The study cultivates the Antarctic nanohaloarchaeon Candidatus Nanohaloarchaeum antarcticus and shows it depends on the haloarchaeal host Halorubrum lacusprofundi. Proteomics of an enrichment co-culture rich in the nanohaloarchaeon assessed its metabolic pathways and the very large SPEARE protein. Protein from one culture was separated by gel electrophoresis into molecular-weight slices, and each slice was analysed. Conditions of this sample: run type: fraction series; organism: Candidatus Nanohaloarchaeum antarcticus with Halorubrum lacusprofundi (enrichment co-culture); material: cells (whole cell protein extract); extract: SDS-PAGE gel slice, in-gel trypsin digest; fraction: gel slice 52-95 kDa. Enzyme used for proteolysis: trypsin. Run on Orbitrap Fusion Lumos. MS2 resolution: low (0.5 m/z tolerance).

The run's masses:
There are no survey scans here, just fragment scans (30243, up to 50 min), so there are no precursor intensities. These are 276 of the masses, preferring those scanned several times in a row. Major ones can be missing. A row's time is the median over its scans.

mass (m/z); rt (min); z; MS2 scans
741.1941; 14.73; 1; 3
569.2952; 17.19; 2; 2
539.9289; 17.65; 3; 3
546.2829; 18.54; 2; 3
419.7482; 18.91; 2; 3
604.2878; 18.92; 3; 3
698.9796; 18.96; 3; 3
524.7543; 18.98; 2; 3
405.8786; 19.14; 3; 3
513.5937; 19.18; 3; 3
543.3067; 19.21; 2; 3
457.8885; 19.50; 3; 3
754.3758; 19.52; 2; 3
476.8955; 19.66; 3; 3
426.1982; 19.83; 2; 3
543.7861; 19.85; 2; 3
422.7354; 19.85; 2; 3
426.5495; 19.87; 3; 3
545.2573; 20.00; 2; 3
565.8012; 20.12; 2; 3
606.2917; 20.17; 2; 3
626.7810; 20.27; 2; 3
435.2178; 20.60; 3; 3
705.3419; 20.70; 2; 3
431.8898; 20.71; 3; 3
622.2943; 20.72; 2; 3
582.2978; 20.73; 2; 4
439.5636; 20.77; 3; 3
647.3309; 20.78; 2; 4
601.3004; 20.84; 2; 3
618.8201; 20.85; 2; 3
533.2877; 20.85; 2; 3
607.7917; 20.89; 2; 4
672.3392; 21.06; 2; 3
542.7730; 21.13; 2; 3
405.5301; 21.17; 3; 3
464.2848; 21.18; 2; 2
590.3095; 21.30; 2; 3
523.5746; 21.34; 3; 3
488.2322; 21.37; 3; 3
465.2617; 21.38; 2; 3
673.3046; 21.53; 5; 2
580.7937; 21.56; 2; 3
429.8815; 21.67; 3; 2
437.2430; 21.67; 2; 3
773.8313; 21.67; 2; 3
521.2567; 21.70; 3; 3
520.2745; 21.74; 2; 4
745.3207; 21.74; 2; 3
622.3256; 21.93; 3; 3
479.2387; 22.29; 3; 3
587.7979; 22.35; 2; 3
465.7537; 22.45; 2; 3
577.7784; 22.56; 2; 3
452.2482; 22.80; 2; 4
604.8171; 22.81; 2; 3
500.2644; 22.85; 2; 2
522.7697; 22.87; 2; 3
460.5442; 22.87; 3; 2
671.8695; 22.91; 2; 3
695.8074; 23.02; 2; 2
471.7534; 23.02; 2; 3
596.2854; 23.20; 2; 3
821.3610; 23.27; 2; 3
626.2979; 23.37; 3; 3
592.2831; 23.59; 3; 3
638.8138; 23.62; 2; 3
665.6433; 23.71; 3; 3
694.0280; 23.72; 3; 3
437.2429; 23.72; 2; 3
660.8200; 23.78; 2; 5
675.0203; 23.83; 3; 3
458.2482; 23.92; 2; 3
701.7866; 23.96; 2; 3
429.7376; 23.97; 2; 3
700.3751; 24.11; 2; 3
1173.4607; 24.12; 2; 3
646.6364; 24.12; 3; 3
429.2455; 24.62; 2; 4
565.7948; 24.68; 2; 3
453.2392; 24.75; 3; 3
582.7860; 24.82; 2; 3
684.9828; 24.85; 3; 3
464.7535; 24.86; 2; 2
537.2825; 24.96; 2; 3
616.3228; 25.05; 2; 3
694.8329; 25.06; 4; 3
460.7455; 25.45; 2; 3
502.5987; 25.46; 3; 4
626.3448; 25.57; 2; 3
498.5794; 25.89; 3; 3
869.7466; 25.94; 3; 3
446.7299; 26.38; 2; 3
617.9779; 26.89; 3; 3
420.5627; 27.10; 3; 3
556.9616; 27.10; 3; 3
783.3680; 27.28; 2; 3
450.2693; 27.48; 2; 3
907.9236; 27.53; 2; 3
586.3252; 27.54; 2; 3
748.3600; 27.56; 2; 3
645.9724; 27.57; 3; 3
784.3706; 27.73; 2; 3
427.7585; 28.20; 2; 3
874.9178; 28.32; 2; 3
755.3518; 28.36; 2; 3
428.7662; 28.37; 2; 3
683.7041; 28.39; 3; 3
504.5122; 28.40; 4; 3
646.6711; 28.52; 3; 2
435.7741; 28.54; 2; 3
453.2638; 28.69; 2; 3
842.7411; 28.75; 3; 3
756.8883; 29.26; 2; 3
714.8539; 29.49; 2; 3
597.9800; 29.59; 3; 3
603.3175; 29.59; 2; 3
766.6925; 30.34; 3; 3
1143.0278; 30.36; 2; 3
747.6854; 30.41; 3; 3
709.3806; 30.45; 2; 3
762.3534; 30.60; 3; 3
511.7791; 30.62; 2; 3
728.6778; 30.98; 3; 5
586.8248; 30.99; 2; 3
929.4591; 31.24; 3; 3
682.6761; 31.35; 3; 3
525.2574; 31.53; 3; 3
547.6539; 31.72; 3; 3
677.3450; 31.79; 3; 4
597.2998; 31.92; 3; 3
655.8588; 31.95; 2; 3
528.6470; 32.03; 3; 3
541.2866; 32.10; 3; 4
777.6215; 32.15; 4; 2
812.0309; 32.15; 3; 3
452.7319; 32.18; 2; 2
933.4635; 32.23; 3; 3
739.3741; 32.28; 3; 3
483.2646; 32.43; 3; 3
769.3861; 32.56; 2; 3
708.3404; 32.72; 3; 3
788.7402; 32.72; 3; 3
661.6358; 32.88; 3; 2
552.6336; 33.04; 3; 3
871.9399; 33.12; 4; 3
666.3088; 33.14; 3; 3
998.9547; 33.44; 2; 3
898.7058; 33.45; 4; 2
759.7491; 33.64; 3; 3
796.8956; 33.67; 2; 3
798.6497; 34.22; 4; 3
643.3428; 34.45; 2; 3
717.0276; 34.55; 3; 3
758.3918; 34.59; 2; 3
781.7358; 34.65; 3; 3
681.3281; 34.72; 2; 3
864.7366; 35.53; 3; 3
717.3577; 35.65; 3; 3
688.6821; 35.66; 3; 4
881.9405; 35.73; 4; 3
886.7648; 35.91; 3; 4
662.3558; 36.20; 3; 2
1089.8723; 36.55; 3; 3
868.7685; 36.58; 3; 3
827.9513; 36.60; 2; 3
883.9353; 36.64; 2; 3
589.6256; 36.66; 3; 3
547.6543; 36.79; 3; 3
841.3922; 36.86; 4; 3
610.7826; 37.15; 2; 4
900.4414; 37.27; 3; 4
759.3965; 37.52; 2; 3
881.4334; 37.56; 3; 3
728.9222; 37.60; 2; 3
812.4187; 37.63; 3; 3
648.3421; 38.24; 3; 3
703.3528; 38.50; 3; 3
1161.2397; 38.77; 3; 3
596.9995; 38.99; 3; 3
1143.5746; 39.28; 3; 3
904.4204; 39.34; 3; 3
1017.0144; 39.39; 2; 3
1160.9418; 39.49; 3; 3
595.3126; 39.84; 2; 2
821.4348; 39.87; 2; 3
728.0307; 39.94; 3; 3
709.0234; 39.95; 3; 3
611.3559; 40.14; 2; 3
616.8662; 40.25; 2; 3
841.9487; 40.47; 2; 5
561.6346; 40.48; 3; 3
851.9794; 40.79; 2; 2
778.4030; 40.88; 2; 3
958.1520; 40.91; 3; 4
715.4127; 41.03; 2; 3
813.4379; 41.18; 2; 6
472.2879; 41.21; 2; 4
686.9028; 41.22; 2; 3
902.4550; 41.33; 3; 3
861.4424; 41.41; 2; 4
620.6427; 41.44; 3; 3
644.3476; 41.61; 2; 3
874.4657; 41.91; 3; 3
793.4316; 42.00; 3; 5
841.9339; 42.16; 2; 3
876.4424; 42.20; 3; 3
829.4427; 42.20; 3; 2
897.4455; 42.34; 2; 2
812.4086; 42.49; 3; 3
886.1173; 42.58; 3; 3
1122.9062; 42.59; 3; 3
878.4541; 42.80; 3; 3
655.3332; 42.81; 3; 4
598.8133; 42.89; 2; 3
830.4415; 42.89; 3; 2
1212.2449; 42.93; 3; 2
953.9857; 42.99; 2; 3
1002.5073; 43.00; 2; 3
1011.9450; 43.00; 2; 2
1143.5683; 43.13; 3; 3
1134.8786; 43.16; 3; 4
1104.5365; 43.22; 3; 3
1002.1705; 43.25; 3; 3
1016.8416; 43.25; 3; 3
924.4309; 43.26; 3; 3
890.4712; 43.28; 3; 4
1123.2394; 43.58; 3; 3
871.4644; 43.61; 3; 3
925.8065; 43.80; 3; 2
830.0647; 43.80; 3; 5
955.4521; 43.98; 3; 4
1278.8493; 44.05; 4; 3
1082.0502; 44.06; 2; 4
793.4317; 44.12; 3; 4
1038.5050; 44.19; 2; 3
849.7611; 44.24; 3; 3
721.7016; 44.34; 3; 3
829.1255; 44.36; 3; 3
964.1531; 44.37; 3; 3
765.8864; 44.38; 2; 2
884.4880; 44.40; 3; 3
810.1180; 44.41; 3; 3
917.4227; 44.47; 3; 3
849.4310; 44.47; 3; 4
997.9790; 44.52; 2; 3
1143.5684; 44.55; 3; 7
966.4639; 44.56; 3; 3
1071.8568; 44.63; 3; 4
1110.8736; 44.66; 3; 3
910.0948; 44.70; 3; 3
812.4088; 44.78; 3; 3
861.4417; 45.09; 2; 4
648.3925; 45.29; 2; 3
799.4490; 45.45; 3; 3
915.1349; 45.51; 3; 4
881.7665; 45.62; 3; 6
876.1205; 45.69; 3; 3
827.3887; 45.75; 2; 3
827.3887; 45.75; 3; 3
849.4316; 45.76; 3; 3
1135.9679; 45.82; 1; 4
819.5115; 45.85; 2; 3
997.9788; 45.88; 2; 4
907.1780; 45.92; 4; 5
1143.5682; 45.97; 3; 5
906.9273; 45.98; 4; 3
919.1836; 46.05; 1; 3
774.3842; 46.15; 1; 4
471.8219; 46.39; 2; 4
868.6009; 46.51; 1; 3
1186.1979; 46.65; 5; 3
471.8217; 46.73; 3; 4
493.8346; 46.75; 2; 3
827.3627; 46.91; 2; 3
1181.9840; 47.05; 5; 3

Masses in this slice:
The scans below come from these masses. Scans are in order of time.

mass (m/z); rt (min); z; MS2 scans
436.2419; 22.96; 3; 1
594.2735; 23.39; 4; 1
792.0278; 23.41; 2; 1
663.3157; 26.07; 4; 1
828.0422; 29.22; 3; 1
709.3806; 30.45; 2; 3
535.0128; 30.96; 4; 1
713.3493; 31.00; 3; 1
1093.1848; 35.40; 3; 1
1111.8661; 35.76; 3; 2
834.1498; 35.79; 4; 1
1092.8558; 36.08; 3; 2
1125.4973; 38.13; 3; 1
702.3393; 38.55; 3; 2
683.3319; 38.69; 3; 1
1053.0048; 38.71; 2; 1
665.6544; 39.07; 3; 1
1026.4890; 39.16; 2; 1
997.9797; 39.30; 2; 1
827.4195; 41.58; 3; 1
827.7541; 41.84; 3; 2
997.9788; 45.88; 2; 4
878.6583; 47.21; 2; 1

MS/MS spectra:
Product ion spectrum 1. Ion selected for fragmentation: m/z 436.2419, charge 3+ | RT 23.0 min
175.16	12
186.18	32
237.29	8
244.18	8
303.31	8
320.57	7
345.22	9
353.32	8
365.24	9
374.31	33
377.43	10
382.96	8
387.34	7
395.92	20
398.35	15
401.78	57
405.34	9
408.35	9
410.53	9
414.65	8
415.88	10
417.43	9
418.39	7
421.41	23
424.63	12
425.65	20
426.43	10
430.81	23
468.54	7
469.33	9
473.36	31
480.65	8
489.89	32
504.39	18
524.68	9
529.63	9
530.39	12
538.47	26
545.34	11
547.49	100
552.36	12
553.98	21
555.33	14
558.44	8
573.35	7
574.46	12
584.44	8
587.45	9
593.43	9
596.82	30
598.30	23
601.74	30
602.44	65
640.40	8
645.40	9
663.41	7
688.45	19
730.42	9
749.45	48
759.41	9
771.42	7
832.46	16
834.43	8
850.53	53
Peak annotations: 547.49 is y9^2, 602.44 is y5, 850.53 is y7, 749.45 is y6, 374.31 is y3, 186.18 is a2, 489.89 is y8^2, 473.36 is y4, 596.82 is y10^2, 175.16 is y1, 303.31 is y2, 584.44 is y5-18, 353.32 is b6^2, 834.43 is b7, 237.29 is y4^2
Peptide: NVDKTFEVAKR (99%)

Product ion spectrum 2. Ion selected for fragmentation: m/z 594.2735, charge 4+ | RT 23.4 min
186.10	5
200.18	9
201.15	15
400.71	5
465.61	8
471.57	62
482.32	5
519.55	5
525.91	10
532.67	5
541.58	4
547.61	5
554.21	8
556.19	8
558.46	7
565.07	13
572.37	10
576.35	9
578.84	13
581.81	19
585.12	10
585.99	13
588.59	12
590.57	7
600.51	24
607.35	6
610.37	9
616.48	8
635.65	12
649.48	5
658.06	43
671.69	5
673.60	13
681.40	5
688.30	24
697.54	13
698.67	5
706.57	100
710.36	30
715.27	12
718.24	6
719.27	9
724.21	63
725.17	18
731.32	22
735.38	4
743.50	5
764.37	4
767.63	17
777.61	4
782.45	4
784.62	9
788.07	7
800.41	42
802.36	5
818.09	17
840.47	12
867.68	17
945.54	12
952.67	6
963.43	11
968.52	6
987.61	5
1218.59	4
Peak annotations: 706.57 is y12^2, 471.57 is y12^3, 658.06 is y11^2, 800.41 is b7, 600.51 is y10^2, 201.15 is a2, 565.07 is y9^2, 673.60 is y17^3, 697.54 is y12-18^2, 588.59 is b10^2, 840.47 is y7, 945.54 is y16^2 or b8-18, 963.43 is b8, 525.91 is y13^3, 610.37 is y5, 556.19 is b5, 788.07 is y13^2, 968.52 is y8, 482.32 is y4, 782.45 is b7-18
Peptide: DIQKAEDYPDAC[Carbamidomethyl]KDDQGHLR (99%)

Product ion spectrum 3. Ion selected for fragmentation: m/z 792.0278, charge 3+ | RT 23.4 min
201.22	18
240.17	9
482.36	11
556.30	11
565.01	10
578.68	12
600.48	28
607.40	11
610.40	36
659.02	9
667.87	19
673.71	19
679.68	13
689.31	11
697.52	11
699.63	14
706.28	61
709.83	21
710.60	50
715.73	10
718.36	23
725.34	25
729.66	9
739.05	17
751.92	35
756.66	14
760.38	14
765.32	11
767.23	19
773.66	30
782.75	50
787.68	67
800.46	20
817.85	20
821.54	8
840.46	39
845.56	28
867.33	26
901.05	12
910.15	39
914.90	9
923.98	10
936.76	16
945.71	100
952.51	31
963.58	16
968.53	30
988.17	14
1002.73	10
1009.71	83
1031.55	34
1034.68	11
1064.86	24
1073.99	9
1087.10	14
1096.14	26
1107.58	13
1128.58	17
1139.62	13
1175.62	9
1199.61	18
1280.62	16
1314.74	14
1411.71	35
The same neutral mass as scan 2, in a different charge state and at about the same time. Shared peaks include scan 2's y5, y7, y8, y9^2, y10^2, y12^2, y13^2 and y17^3.
Peak annotations: 945.71 is y16^2, 1009.71 is y17^2, 787.68 is y13^2, 706.28 is y12^2, 840.46 is y7, 910.15 is y15^2, 610.40 is y5, 1411.71 is y12, 968.53 is y8, 600.48 is y10^2, 845.56 is y14^2, 725.34 is y6, 800.46 is b7, 673.71 is y17^3, 201.22 is a2, 1199.61 is y10, 1128.58 is y9, 963.58 is b8, 1314.74 is y11, 901.05 is y15-18^2, 482.36 is y4, 556.30 is b5, 697.52 is y12-18^2, 565.01 is y9^2, 1175.62 is b10
Peptide: DIQKAEDYPDAC[Carbamidomethyl]KDDQGHLR (99%)

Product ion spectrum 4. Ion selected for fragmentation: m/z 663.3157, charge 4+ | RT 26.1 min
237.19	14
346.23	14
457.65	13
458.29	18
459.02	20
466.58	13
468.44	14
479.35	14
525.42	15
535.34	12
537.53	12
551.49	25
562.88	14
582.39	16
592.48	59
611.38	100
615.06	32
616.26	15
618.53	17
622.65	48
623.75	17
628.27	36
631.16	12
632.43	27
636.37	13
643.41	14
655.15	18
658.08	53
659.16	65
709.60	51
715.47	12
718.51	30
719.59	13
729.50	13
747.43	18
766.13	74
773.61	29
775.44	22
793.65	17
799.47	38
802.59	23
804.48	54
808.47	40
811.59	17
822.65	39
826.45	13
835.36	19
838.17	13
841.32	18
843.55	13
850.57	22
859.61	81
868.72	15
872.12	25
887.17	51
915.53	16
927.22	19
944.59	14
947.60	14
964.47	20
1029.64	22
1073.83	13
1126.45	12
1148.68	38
Peak annotations: 859.61 is b16^2, 592.48 is b5, 804.48 is y7, 808.47 is b7, 615.06 is y17^3, 718.51 is y13^2, 773.61 is b14^2, 872.12 is y16^2, 551.49 is b10^2, 1029.64 is y19^2, 850.57 is b16-18^2, 964.47 is b9, 747.43 is y6, 618.53 is y5, 915.53 is y8-17, 479.35 is b4, 562.88 is y15^3, 947.60 is b9-17, 237.19 is b2, 843.55 is y15^2, 729.50 is y6-18
Peptide: HVQNITDVGHLTDDGDQGEDKVEK selected as M+1 (99%)

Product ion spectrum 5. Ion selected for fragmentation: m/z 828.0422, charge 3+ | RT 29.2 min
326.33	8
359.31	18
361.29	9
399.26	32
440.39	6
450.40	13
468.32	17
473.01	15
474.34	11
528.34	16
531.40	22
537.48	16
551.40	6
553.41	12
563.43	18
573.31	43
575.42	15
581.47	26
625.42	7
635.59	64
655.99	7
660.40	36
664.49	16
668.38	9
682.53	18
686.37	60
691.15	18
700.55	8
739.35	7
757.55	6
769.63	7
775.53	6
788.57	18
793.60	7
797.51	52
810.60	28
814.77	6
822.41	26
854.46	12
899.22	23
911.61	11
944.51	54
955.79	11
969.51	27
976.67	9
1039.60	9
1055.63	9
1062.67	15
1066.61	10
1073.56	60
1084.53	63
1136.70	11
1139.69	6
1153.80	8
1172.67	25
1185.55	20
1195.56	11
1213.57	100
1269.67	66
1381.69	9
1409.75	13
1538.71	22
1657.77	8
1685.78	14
Peak annotations: 1213.57 is b11, 1269.67 is y11, 635.59 is y11^2, 1084.53 is b10, 686.37 is b6, 1073.56 is y9, 944.51 is y8, 797.51 is y7, 573.31 is b5, 660.40 is y6, 399.26 is y7^2, 969.51 is b9, 822.41 is precursor-18^3, 1172.67 is y10, 899.22 is y16^2, 531.40 is y5, 1538.71 is b14, 359.31 is y3, 537.48 is y9^2, 473.01 is y8^2, 1062.67 is b19^2, 1685.78 is b15, 1409.75 is b13, 854.46 is b8, 1195.56 is b11-18, 474.34 is y4, 955.79 is y17^2, 1066.61 is b10-18, 1381.69 is y12-17 or a13, 1055.63 is y9-18, 976.67 is b17^2, 668.38 is b6-18, 1657.77 is a15, 655.99 is b12^2, 440.39 is b4-18, 814.77 is y14^2, 757.55 is y13^2
Peptide: ERDGDIPADDEPVEFHEGDALR (99%)

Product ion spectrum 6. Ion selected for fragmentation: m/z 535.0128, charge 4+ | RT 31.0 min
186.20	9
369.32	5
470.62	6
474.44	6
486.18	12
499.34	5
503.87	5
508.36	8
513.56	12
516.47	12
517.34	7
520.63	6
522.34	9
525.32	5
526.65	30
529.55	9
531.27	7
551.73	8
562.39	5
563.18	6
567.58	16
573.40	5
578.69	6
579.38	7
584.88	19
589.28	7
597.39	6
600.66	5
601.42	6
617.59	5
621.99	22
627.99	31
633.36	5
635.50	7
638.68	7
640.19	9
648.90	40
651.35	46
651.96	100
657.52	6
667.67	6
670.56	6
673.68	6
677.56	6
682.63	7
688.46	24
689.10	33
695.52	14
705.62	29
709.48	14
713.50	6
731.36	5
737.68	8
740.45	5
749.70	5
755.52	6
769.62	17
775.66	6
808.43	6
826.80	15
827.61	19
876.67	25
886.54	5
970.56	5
Peak annotations: 651.35 is y16^3, 648.90 is y10^2, 627.99 is y15^3, 705.62 is y11^2, 876.67 is y14^2, 584.88 is y14^3, 769.62 is y12^2, 567.58 is y9^2, 826.80 is y13^2, 513.56 is y12^3, 186.20 is b2, 589.28 is y5, 474.44 is y4
Peptide: GQAEVDKLYSRWDDAVER (95%)

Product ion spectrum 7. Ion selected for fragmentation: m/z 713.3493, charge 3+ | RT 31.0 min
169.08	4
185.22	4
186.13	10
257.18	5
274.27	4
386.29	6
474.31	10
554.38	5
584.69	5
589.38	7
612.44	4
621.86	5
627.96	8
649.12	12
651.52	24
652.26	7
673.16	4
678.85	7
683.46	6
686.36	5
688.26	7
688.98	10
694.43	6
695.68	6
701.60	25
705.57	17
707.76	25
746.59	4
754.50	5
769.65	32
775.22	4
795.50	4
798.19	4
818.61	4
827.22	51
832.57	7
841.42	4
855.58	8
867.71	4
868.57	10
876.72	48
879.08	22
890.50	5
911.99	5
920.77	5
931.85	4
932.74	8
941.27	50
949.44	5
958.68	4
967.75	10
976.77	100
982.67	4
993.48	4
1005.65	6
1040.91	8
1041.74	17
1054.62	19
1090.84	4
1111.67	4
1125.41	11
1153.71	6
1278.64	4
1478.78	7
Peak annotations: 976.77 is y16^2, 827.22 is y13^2, 941.27 is y15^2, 876.72 is y14^2, 769.65 is y12^2, 651.52 is y16^3, 705.57 is y11^2, 649.12 is y10^2, 186.13 is b2, 967.75 is y16-18^2, 474.31 is y4, 1040.91 is y17^2, 589.38 is y5, 832.57 is b14^2, 257.18 is b3, 686.36 is y6-18, 890.50 is y7, 169.08 is b2-17, 841.42 is b8, 1278.64 is y10-18
Peptide: GQAEVDKLYSRWDDAVER selected as M+1 (99%)

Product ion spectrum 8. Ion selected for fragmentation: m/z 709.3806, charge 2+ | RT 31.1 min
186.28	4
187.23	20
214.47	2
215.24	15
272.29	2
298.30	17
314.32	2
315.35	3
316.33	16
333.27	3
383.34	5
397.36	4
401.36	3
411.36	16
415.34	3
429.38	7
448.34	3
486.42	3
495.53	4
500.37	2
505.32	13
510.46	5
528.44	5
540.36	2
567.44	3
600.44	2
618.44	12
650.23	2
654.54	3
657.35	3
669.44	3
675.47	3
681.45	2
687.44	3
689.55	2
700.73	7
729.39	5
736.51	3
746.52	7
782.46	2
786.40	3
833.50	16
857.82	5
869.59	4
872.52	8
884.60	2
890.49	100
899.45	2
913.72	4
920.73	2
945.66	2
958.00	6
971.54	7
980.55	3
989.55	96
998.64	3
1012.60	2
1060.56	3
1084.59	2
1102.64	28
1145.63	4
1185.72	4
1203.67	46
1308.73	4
Peak annotations: 890.49 is y9, 989.55 is y10, 1203.67 is y12, 1102.64 is y11, 187.23 is a2 or y2-17, 298.30 is b3-18, 411.36 is b4-18, 833.50 is y8, 316.33 is b3, 215.24 is b2, 505.32 is y5, 618.44 is y6, 872.52 is y9-18, 971.54 is y10-18, 429.38 is b4, 746.52 is y7, 528.44 is b5, 729.39 is y7-17, 510.46 is b5-18, 495.53 is y10^2, 1185.72 is y12-18, 186.28 is y2-18, 913.72 is b9, 333.27 is y3, 315.35 is y3-18, 654.54 is b7-18, 401.36 is a4, 448.34 is y4, 567.44 is b6-18, 1084.59 is y11-18, 500.37 is a5, 600.44 is y6-18, 782.46 is b8-18
Peptide: TLTIVGSQLGDEGK (99%)

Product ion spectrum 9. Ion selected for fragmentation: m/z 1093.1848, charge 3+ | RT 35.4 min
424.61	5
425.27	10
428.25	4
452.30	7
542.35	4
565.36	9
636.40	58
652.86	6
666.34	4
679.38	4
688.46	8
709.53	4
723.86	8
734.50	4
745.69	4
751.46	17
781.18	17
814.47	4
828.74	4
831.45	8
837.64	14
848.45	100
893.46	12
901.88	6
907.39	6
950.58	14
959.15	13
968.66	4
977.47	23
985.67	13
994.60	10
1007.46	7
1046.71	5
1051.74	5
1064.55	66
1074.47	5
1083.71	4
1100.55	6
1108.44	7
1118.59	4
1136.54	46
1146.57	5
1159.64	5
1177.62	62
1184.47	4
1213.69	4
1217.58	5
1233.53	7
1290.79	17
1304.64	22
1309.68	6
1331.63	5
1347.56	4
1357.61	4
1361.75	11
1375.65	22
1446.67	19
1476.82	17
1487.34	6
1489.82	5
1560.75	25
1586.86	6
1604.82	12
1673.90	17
Peak annotations: 848.45 is y7, 1064.55 is y9, 1177.62 is y10, 636.40 is y5, 1136.54 is b11, 1560.75 is b16, 977.47 is y8, 1375.65 is b14, 1304.64 is b13, 1446.67 is b15, 1673.90 is b17, 1476.82 is y13, 751.46 is y6, 1290.79 is y11, 781.18 is b16^2, 837.64 is b17^2, 950.58 is b9 or b19-17^2, 959.15 is b19^2, 985.67 is b20-18^2, 1604.82 is y14, 893.46 is b8, 1361.75 is y12, 994.60 is b20^2, 565.36 is y4, 688.46 is b14^2, 831.45 is y7-17, 723.86 is b15^2, 1233.53 is b12, 1007.46 is b10, 452.30 is y3, 1586.86 is y14-18, 652.86 is b13^2, 1159.64 is y10-18, 1357.61 is b14-18, 734.50 is y6-17, 1118.59 is b11-18
Peptide: ASAFTDYHGGEPAAANIQDAILSEPN[Deamidated]AIYNR (95%)

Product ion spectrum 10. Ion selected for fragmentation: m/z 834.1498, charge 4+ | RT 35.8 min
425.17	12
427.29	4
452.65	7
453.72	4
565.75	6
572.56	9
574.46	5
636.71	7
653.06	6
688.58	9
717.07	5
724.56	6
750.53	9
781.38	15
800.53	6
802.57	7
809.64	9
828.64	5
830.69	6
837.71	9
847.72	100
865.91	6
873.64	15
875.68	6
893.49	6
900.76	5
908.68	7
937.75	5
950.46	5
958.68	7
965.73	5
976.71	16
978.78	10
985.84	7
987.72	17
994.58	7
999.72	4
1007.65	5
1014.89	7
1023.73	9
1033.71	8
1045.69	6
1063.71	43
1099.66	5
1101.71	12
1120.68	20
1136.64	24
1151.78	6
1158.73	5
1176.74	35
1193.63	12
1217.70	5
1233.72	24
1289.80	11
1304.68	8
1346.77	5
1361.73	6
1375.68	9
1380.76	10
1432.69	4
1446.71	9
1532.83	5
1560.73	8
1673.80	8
Peak annotations: 847.72 is y7, 1063.71 is y9, 1176.74 is y10, 1233.72 is b12, 1136.64 is b11, 987.72 is b19^2, 976.71 is y8, 1289.80 is y11 or y24^2, 978.78 is b19-18^2, 750.53 is y6, 1446.71 is b15, 837.71 is b17^2, 688.58 is b14^2, 1375.68 is b14, 1560.73 is b16, 1304.68 is b13, 1673.80 is b17, 958.68 is y8-18, 653.06 is b13^2, 1045.69 is y9-18, 893.49 is b8, 950.46 is b9, 1158.73 is y10-18, 1007.65 is b10, 1099.66 is y20^2, 1532.83 is y13, 828.64 is b17-18^2
Peptide: ASAFTDYHGGEPAAANIQD[Carbamidomethyl]AILSEPNAIYNR (45%) or ASAFTDYHGGEPAAANIQDAILSE[Carbamidomethyl]PNAIYNR (15%)

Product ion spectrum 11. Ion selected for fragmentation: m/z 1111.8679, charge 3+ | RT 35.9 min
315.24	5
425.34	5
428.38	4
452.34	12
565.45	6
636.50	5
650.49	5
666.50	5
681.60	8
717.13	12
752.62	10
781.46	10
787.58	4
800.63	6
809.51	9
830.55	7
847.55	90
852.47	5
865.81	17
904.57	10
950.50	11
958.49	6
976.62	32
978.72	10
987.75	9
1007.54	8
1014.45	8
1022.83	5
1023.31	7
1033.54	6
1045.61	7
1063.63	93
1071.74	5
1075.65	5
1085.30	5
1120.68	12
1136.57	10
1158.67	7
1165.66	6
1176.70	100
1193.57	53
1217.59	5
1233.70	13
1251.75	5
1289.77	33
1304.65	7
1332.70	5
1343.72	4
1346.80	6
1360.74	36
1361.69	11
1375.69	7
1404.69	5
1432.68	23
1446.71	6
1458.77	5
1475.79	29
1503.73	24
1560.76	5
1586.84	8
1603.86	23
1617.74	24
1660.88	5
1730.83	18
Peak annotations: 1176.70 is y10, 1063.63 is y9, 847.55 is y7, 1193.57 is b11, 1360.74 is y12, 1289.77 is y11, 976.62 is y8, 1475.79 is y13, 1503.73 is b15, 1617.74 is b16, 1432.68 is b14, 1603.86 is y14, 1730.83 is b17, 865.81 is b17^2, 452.34 is y3, 717.13 is b14^2, 950.50 is b8, 978.72 is b19-18^2 or y18-17^2, 752.62 is b15^2, 809.51 is b16^2, 987.75 is b19^2, 1586.84 is y14-17, 681.60 is b13^2, 1007.54 is b9, 1045.61 is y9-18, 1158.67 is y10-18, 830.55 is y7-17, 958.49 is y8-18, 565.45 is y4, 1165.66 is a11, 1404.69 is a14, 1458.77 is y13-17, 636.50 is y5
Peptide: ASAFTDYH[Carbamidomethyl]GGEPAAANIQDAILSEPNAIYNR (30%) or ASAFTD[Carbamidomethyl]YHGGEPAAANIQDAILSEPNAIYNR (20%) or ASAFTDYHGGE[Carbamidomethyl]PAAANIQDAILSEPNAIYNR (10%)

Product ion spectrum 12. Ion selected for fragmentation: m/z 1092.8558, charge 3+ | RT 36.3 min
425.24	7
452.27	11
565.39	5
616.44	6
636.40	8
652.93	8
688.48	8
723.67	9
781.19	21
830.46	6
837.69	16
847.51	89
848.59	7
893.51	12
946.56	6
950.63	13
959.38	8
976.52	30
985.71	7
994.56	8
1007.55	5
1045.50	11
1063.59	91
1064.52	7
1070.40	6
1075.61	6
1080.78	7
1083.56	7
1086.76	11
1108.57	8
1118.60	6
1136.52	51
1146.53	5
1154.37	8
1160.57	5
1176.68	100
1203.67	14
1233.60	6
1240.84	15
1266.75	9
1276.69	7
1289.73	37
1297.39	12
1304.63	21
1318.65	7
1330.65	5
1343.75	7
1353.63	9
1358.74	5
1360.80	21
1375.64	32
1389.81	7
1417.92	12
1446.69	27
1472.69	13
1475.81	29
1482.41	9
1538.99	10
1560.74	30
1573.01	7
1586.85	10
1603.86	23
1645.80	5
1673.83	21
Relative to scan 9, this peptide measures about 0.99 Da lighter. The peaks in common include that scan's b16, b16^2, b17, b17^2, b20^2, y3, y4 and y5.
Peak annotations: 1176.68 is y10, 1063.59 is y9, 847.51 is y7, 1136.52 is b11, 1289.73 is y11, 1375.64 is b14, 1560.74 is b16, 976.52 is y8, 1475.81 is y13, 1446.69 is b15, 1603.86 is y14, 1360.80 is y12, 1673.83 is b17, 781.19 is b16^2, 1304.63 is b13, 837.69 is b17^2, 893.51 is b8, 1045.50 is y9-18, 452.27 is y3, 1586.85 is y14-17, 723.67 is b15^2, 994.56 is b20^2, 636.40 is y5, 652.93 is b13^2, 688.48 is b14^2, 1108.57 is a11, 1343.75 is y12-17, 1276.69 is a13, 848.59 is y7 13C, 1064.52 is y9 13C, 1233.60 is b12, 1118.60 is b11-18, 830.46 is y7-17, 565.39 is y4, 1007.55 is b10
Peptide: ASAFTDYHGGEPAAANIQDAILSEPNAIYNR (99%)

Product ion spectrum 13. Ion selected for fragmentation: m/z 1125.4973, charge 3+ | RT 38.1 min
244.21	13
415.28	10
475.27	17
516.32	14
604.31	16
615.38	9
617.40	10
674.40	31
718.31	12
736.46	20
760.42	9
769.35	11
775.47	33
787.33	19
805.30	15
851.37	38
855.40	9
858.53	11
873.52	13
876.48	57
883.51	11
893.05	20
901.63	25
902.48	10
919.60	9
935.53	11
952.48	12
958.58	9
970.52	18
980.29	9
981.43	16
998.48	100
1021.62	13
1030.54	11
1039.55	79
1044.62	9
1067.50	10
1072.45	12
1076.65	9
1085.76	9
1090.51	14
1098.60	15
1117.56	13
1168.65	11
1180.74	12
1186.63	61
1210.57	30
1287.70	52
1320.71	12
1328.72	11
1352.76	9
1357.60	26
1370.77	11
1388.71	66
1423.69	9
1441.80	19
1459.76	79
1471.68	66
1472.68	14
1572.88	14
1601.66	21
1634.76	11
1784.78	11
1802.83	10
Peak annotations: 998.48 is b8, 1459.76 is y14, 1039.55 is y10, 1471.68 is b26-18^2, 1388.71 is y13, 1186.63 is y11, 876.48 is y9, 1287.70 is y12, 851.37 is b7, 775.47 is y8, 674.40 is y7, 1210.57 is b10, 1357.60 is b11, 1601.66 is b13, 736.46 is b6, 893.05 is b15-18^2, 1441.80 is y14-18, 787.33 is y15^2, 981.43 is b8-17, 1572.88 is y15, 516.32 is y5, 1021.62 is y10-18, 244.21 is y2, 718.31 is b6-18, 1370.77 is b24-18^2 or y13-18, 858.53 is b14^2 or y9-18, 1168.65 is b20^2 or y11-18, 1784.78 is b15-18, 415.28 is y4, 1067.50 is a9, 1802.83 is b15, 617.40 is y6, 1044.62 is b18^2, 958.58 is b16^2
Peptide: KADNC[Carbamidomethyl]FDFPDFDENSIATTFYTTGTTGNPK (99%)

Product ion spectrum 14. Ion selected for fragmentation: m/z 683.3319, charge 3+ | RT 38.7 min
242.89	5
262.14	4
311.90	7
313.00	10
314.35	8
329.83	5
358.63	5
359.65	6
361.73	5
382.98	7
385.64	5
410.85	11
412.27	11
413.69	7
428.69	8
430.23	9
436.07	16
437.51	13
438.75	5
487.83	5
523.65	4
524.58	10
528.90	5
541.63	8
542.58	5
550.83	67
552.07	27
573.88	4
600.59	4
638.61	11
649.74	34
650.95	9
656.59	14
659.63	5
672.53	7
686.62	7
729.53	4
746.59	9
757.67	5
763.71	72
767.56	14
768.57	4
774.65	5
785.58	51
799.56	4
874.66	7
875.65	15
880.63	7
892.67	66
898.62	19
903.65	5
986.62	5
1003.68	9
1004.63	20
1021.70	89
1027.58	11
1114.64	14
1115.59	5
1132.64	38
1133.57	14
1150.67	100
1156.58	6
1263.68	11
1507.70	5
Peak annotations: 1150.67 is y9, 1021.70 is y8, 763.71 is y6, 892.67 is y7, 785.58 is b7, 649.74 is y5, 1004.63 is y8-17, 898.62 is b8, 875.65 is y7-17, 767.56 is b7-18, 656.59 is b6, 1263.68 is y10, 1027.58 is b9, 638.61 is b6-18, 524.58 is b5-17, 1003.68 is y8-18, 746.59 is y6-17, 541.63 is b5, 874.66 is y7-18, 880.63 is b8-18, 1156.58 is b10, 1507.70 is y12
Peptide: EQAVLDEIEEENVDFLR (99%)

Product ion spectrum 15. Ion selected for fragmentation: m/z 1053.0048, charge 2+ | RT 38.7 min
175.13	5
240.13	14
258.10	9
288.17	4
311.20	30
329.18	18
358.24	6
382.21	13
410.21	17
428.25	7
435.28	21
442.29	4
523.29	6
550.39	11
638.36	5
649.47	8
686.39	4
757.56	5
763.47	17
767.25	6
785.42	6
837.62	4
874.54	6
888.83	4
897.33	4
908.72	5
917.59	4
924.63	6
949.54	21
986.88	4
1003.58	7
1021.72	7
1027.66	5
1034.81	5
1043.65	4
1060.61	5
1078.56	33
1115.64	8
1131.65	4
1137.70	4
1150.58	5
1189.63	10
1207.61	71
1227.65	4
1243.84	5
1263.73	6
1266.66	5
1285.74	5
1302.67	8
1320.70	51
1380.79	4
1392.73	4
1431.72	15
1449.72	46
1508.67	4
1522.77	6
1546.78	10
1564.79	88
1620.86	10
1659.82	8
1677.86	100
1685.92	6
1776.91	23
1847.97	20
Relative to scan 14, this peptide measures about 57.02 Da heavier. Recurring here: scan 14's b7, b9, y5 and y6. Moved by the same mass: that scan's y7 to 949.54, y8 to 1078.56, y9 to 1207.61, y10 to 1320.70, y12 to 1564.79.
Peak annotations: 1677.86 is y13, 1564.79 is y12, 1207.61 is y9, 1320.70 is y10, 1449.72 is y11, 1078.56 is y8, 311.20 is b3-18, 1776.91 is y14, 949.54 is y7, 435.28 is y3, 1847.97 is y15, 329.18 is b3, 763.47 is y6, 410.21 is b4-18, 1431.72 is y11-18, 240.13 is b2-18, 550.39 is y4, 1189.63 is y9-18, 1546.78 is y12-18, 258.10 is b2, 1302.67 is y10-18, 1659.82 is y13-18, 649.47 is y5, 428.25 is b4, 924.63 is y15^2, 785.42 is b7, 523.29 is b5-18, 1060.61 is y8-18, 757.56 is a7, 175.13 is y1, 638.36 is b6-18, 1027.66 is b9, 288.17 is y2
Peptide: EQAVLDEIEEE[Carbamidomethyl]NVDFLR (70%)

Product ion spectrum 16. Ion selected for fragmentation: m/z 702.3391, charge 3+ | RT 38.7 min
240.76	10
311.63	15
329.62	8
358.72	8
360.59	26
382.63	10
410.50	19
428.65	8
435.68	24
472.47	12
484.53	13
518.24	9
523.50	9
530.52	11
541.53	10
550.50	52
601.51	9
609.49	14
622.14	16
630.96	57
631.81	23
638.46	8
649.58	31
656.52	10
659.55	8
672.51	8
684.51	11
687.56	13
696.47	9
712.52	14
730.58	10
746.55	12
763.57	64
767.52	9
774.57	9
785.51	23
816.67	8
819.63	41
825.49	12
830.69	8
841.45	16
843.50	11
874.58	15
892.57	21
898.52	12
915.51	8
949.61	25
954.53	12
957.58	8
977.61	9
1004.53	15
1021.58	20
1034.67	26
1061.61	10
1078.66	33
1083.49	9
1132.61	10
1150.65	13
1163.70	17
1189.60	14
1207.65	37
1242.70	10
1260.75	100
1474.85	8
Peak annotations: 763.57 is y6, 550.50 is y4, 1207.65 is y9, 649.58 is y5, 785.51 is b7, 892.57 is y7, 1021.58 is y8, 874.58 is y7-18, 746.55 is y6-17, 898.52 is b8, 382.63 is y6^2, 656.52 is b6, 541.53 is b5, 696.47 is precursor-18^3, 767.52 is b7-18, 523.50 is b5-18, 830.69 is y13-18^2, 638.46 is b6-18
Peptide: EQAVLDEIE[Carbamidomethyl]EENVDFLR (40%) or EQAVLDEIEE[Carbamidomethyl]ENVDFLR (20%) or EQAVLDEIEEE[Carbamidomethyl]NVDFLR (10%)

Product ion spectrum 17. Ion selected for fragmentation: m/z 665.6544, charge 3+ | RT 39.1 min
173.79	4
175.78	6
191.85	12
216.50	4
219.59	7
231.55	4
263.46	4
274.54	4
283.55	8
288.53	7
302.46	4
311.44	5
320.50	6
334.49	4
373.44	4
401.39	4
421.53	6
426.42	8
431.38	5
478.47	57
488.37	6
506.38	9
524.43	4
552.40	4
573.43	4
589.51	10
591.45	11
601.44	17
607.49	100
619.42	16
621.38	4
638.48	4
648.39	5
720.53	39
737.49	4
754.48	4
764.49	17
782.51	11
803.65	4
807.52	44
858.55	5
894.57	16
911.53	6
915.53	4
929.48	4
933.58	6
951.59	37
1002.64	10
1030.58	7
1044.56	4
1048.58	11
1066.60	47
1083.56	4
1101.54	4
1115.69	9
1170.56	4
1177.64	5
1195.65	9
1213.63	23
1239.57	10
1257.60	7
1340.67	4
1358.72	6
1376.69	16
Peak annotations: 607.49 is y5 or y11^2, 478.47 is y4, 1066.60 is y10, 807.52 is y7, 720.53 is y6, 951.59 is y9, 1213.63 is y11, 764.49 is b7-18, 601.44 is b6-18, 619.42 is b6, 894.57 is y8, 1376.69 is y12, 782.51 is b7, 591.45 is a6, 1048.58 is y10-18, 589.51 is y5-18, 1195.65 is y11-18, 506.38 is b5, 1257.60 is b12-18, 488.37 is b5-18, 933.58 is y9-18, 1358.72 is y12-18, 431.38 is b4-18, 929.48 is b8, 754.48 is a7, 1101.54 is b10, 638.48 is b12^2, 1083.56 is b10-18, 1044.56 is b9
Peptide: AFTEGIYFDGSSIEGFVR (99%)

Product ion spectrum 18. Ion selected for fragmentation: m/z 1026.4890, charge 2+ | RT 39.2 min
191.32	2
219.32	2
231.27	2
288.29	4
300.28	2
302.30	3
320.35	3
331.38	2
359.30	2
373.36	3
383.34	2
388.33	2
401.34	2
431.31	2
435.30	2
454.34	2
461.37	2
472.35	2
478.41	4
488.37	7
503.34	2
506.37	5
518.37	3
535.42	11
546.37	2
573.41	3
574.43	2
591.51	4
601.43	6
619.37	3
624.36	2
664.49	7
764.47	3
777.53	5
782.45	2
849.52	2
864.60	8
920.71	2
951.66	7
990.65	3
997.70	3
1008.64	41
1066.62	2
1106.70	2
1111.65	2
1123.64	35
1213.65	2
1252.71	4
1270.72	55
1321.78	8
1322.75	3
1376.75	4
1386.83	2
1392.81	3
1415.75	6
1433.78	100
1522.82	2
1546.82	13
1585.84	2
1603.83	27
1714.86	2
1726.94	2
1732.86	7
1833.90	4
Peak annotations: none
Peptide: unassigned

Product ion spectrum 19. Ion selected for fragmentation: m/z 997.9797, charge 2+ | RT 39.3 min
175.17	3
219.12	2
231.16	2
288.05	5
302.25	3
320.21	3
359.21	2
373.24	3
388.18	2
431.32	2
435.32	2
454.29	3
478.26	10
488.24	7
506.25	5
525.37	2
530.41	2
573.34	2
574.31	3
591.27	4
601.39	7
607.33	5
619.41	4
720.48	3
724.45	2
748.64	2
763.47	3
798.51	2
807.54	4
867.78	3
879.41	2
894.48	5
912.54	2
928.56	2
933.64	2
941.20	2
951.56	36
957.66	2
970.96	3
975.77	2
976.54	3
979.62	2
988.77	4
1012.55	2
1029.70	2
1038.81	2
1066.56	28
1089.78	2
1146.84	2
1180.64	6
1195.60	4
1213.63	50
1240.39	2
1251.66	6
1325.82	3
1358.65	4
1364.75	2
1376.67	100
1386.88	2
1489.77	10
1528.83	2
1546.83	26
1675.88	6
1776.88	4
Same neutral mass as scan 17, in a different charge state and at about the same time. Recurring here: that scan's b6, y6, y7, y8, y9, y10, y11 and y12.
Peak annotations: 1376.67 is y12, 1213.63 is y11, 951.56 is y9, 1066.56 is y10, 1546.83 is y14, 1489.77 is y13, 478.26 is y4 or a5, 601.39 is b6-18, 488.24 is b5-18, 1675.88 is y15, 506.25 is b5, 894.48 is y8, 607.33 is y5, 807.54 is y7, 1776.88 is y16, 1195.60 is y11-18, 591.27 is a6, 619.41 is b6, 1358.65 is y12-18, 175.17 is y1, 720.48 is y6, 320.21 is b3, 302.25 is b3-18, 431.32 is b4-18, 219.12 is b2, 933.64 is y9-18, 1528.83 is y14-18
Peptide: AFTEGIYFDGSSIEGFVR (99%)

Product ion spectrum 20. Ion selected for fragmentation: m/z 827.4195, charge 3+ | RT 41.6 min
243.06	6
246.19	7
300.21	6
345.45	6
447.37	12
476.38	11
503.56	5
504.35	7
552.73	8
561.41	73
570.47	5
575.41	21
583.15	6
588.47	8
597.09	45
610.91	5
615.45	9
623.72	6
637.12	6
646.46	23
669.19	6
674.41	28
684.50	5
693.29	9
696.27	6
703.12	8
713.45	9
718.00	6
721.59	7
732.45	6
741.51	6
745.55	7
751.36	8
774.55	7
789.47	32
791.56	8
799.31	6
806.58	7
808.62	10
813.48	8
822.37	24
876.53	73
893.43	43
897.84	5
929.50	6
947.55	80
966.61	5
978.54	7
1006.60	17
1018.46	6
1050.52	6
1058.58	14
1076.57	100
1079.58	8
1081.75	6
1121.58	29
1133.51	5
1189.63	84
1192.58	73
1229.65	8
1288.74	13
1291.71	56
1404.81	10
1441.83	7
Peak annotations: 1076.57 is y10, 1189.63 is y11, 947.55 is y9, 876.53 is y8, 1192.58 is b12, 561.41 is b11^2, 1291.71 is b13, 597.09 is b12^2, 893.43 is b9, 789.47 is y7, 1121.58 is b11, 674.41 is y6, 822.37 is b8, 646.46 is b13^2, 575.41 is y5, 1006.60 is b10, 1058.58 is y10-18, 1288.74 is y12, 447.37 is b9^2, 476.38 is y4, 1404.81 is b14, 703.12 is b14^2, 751.36 is b7, 246.19 is y2, 978.54 is a10, 504.35 is b5-18, 929.50 is y9-18
Peptide: AELAHDNAALDAVIEASDVVMVAR (99%)

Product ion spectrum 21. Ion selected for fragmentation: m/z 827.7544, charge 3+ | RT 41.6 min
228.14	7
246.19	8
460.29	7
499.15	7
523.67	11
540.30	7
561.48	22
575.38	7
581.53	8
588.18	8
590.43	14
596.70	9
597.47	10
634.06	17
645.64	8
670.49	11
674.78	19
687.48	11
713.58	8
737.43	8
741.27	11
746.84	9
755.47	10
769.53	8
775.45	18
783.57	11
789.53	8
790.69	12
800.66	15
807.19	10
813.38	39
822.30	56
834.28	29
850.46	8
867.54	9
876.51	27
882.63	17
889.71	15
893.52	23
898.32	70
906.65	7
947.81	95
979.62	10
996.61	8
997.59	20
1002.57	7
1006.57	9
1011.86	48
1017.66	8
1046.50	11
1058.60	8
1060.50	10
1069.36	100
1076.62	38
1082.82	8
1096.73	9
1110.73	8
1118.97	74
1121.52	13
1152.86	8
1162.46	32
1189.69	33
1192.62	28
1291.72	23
Peak annotations: 822.30 is b8, 1076.62 is y10, 1189.69 is y11, 1192.62 is b12, 876.51 is y8, 893.52 is b9, 1291.72 is b13, 561.48 is b11^2, 1121.52 is b11, 596.70 is b12^2, 1006.57 is b10, 789.53 is y7, 1058.60 is y10-18, 246.19 is y2, 228.14 is y2-18, 575.38 is y5
Peptide: AELAHDNAALDAVIEASDVVMVAR selected as M+1 (99%)

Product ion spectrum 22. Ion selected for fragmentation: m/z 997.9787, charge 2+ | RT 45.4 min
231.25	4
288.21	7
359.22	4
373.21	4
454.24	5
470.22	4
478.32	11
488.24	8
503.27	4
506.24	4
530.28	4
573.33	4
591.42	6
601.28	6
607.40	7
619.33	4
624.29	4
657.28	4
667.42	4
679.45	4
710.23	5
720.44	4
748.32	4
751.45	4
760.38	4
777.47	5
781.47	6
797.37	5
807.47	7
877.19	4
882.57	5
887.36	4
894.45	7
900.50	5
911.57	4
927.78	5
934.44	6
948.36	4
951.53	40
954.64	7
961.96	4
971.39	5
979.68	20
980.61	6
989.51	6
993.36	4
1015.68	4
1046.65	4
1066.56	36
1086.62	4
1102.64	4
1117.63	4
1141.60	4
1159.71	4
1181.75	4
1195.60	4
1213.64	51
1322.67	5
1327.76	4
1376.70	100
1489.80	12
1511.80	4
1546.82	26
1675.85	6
The same neutral mass as scan 17, at another charge, but 6 min later. The peaks in common include that scan's y4, y6, y7, y8, y9, y10, y11 and y12.
Peak annotations: 1376.70 is y12, 1213.64 is y11, 951.53 is y9, 1066.56 is y10, 1546.82 is y14, 1489.80 is y13, 478.32 is y4, 488.24 is b5-18, 807.47 is y7, 894.45 is y8, 607.40 is y5, 601.28 is b6-18, 1675.85 is y15, 591.42 is a6, 934.44 is y9-17, 911.57 is b8-18, 1195.60 is y11-18, 720.44 is y6, 506.24 is b5, 619.33 is b6
Peptide: AFTEGIYFDGSSIEGFVR (99%)

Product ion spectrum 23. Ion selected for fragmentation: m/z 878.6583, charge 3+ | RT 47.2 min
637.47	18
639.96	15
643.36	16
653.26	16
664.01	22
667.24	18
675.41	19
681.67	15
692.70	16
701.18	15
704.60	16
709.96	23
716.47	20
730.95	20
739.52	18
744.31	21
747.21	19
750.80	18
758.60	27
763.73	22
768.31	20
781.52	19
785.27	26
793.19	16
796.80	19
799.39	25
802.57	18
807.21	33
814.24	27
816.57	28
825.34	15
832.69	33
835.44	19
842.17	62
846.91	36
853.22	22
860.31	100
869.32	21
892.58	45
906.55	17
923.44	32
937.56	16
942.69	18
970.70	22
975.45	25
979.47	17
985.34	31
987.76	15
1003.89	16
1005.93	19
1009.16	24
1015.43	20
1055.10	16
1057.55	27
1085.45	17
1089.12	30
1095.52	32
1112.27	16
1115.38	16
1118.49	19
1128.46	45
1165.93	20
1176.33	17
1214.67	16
Peak annotations: none
Peptide: none found

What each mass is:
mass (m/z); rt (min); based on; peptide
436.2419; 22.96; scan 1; NVDKTFEVAKR
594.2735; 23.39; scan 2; DIQKAEDYPDAC[Carbamidomethyl]KDDQGHLR
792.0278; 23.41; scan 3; DIQKAEDYPDAC[Carbamidomethyl]KDDQGHLR
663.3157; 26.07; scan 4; HVQNITDVGHLTDDGDQGEDKVEK selected as M+1
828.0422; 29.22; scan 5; ERDGDIPADDEPVEFHEGDALR
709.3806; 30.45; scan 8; TLTIVGSQLGDEGK
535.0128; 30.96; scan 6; GQAEVDKLYSRWDDAVER
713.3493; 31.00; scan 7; GQAEVDKLYSRWDDAVER selected as M+1
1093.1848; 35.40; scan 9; ASAFTDYHGGEPAAANIQDAILSEPN[Deamidated]AIYNR
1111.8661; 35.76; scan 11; ASAFTDYH[Carbamidomethyl]GGEPAAANIQDAILSEPNAIYNR (only a guess)
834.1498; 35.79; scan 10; ASAFTDYHGGEPAAANIQD[Carbamidomethyl]AILSEPNAIYNR (only a guess)
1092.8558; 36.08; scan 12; ASAFTDYHGGEPAAANIQDAILSEPNAIYNR
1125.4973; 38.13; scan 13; KADNC[Carbamidomethyl]FDFPDFDENSIATTFYTTGTTGNPK
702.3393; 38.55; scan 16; EQAVLDEIE[Carbamidomethyl]EENVDFLR (only a guess)
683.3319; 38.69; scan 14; EQAVLDEIEEENVDFLR
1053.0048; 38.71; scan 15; EQAVLDEIEEE[Carbamidomethyl]NVDFLR (uncertain)
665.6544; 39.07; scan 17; AFTEGIYFDGSSIEGFVR
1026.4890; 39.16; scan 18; no label
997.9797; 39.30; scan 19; AFTEGIYFDGSSIEGFVR
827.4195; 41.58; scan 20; AELAHDNAALDAVIEASDVVMVAR
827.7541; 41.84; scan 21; AELAHDNAALDAVIEASDVVMVAR selected as M+1
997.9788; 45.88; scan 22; AFTEGIYFDGSSIEGFVR
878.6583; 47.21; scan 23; no label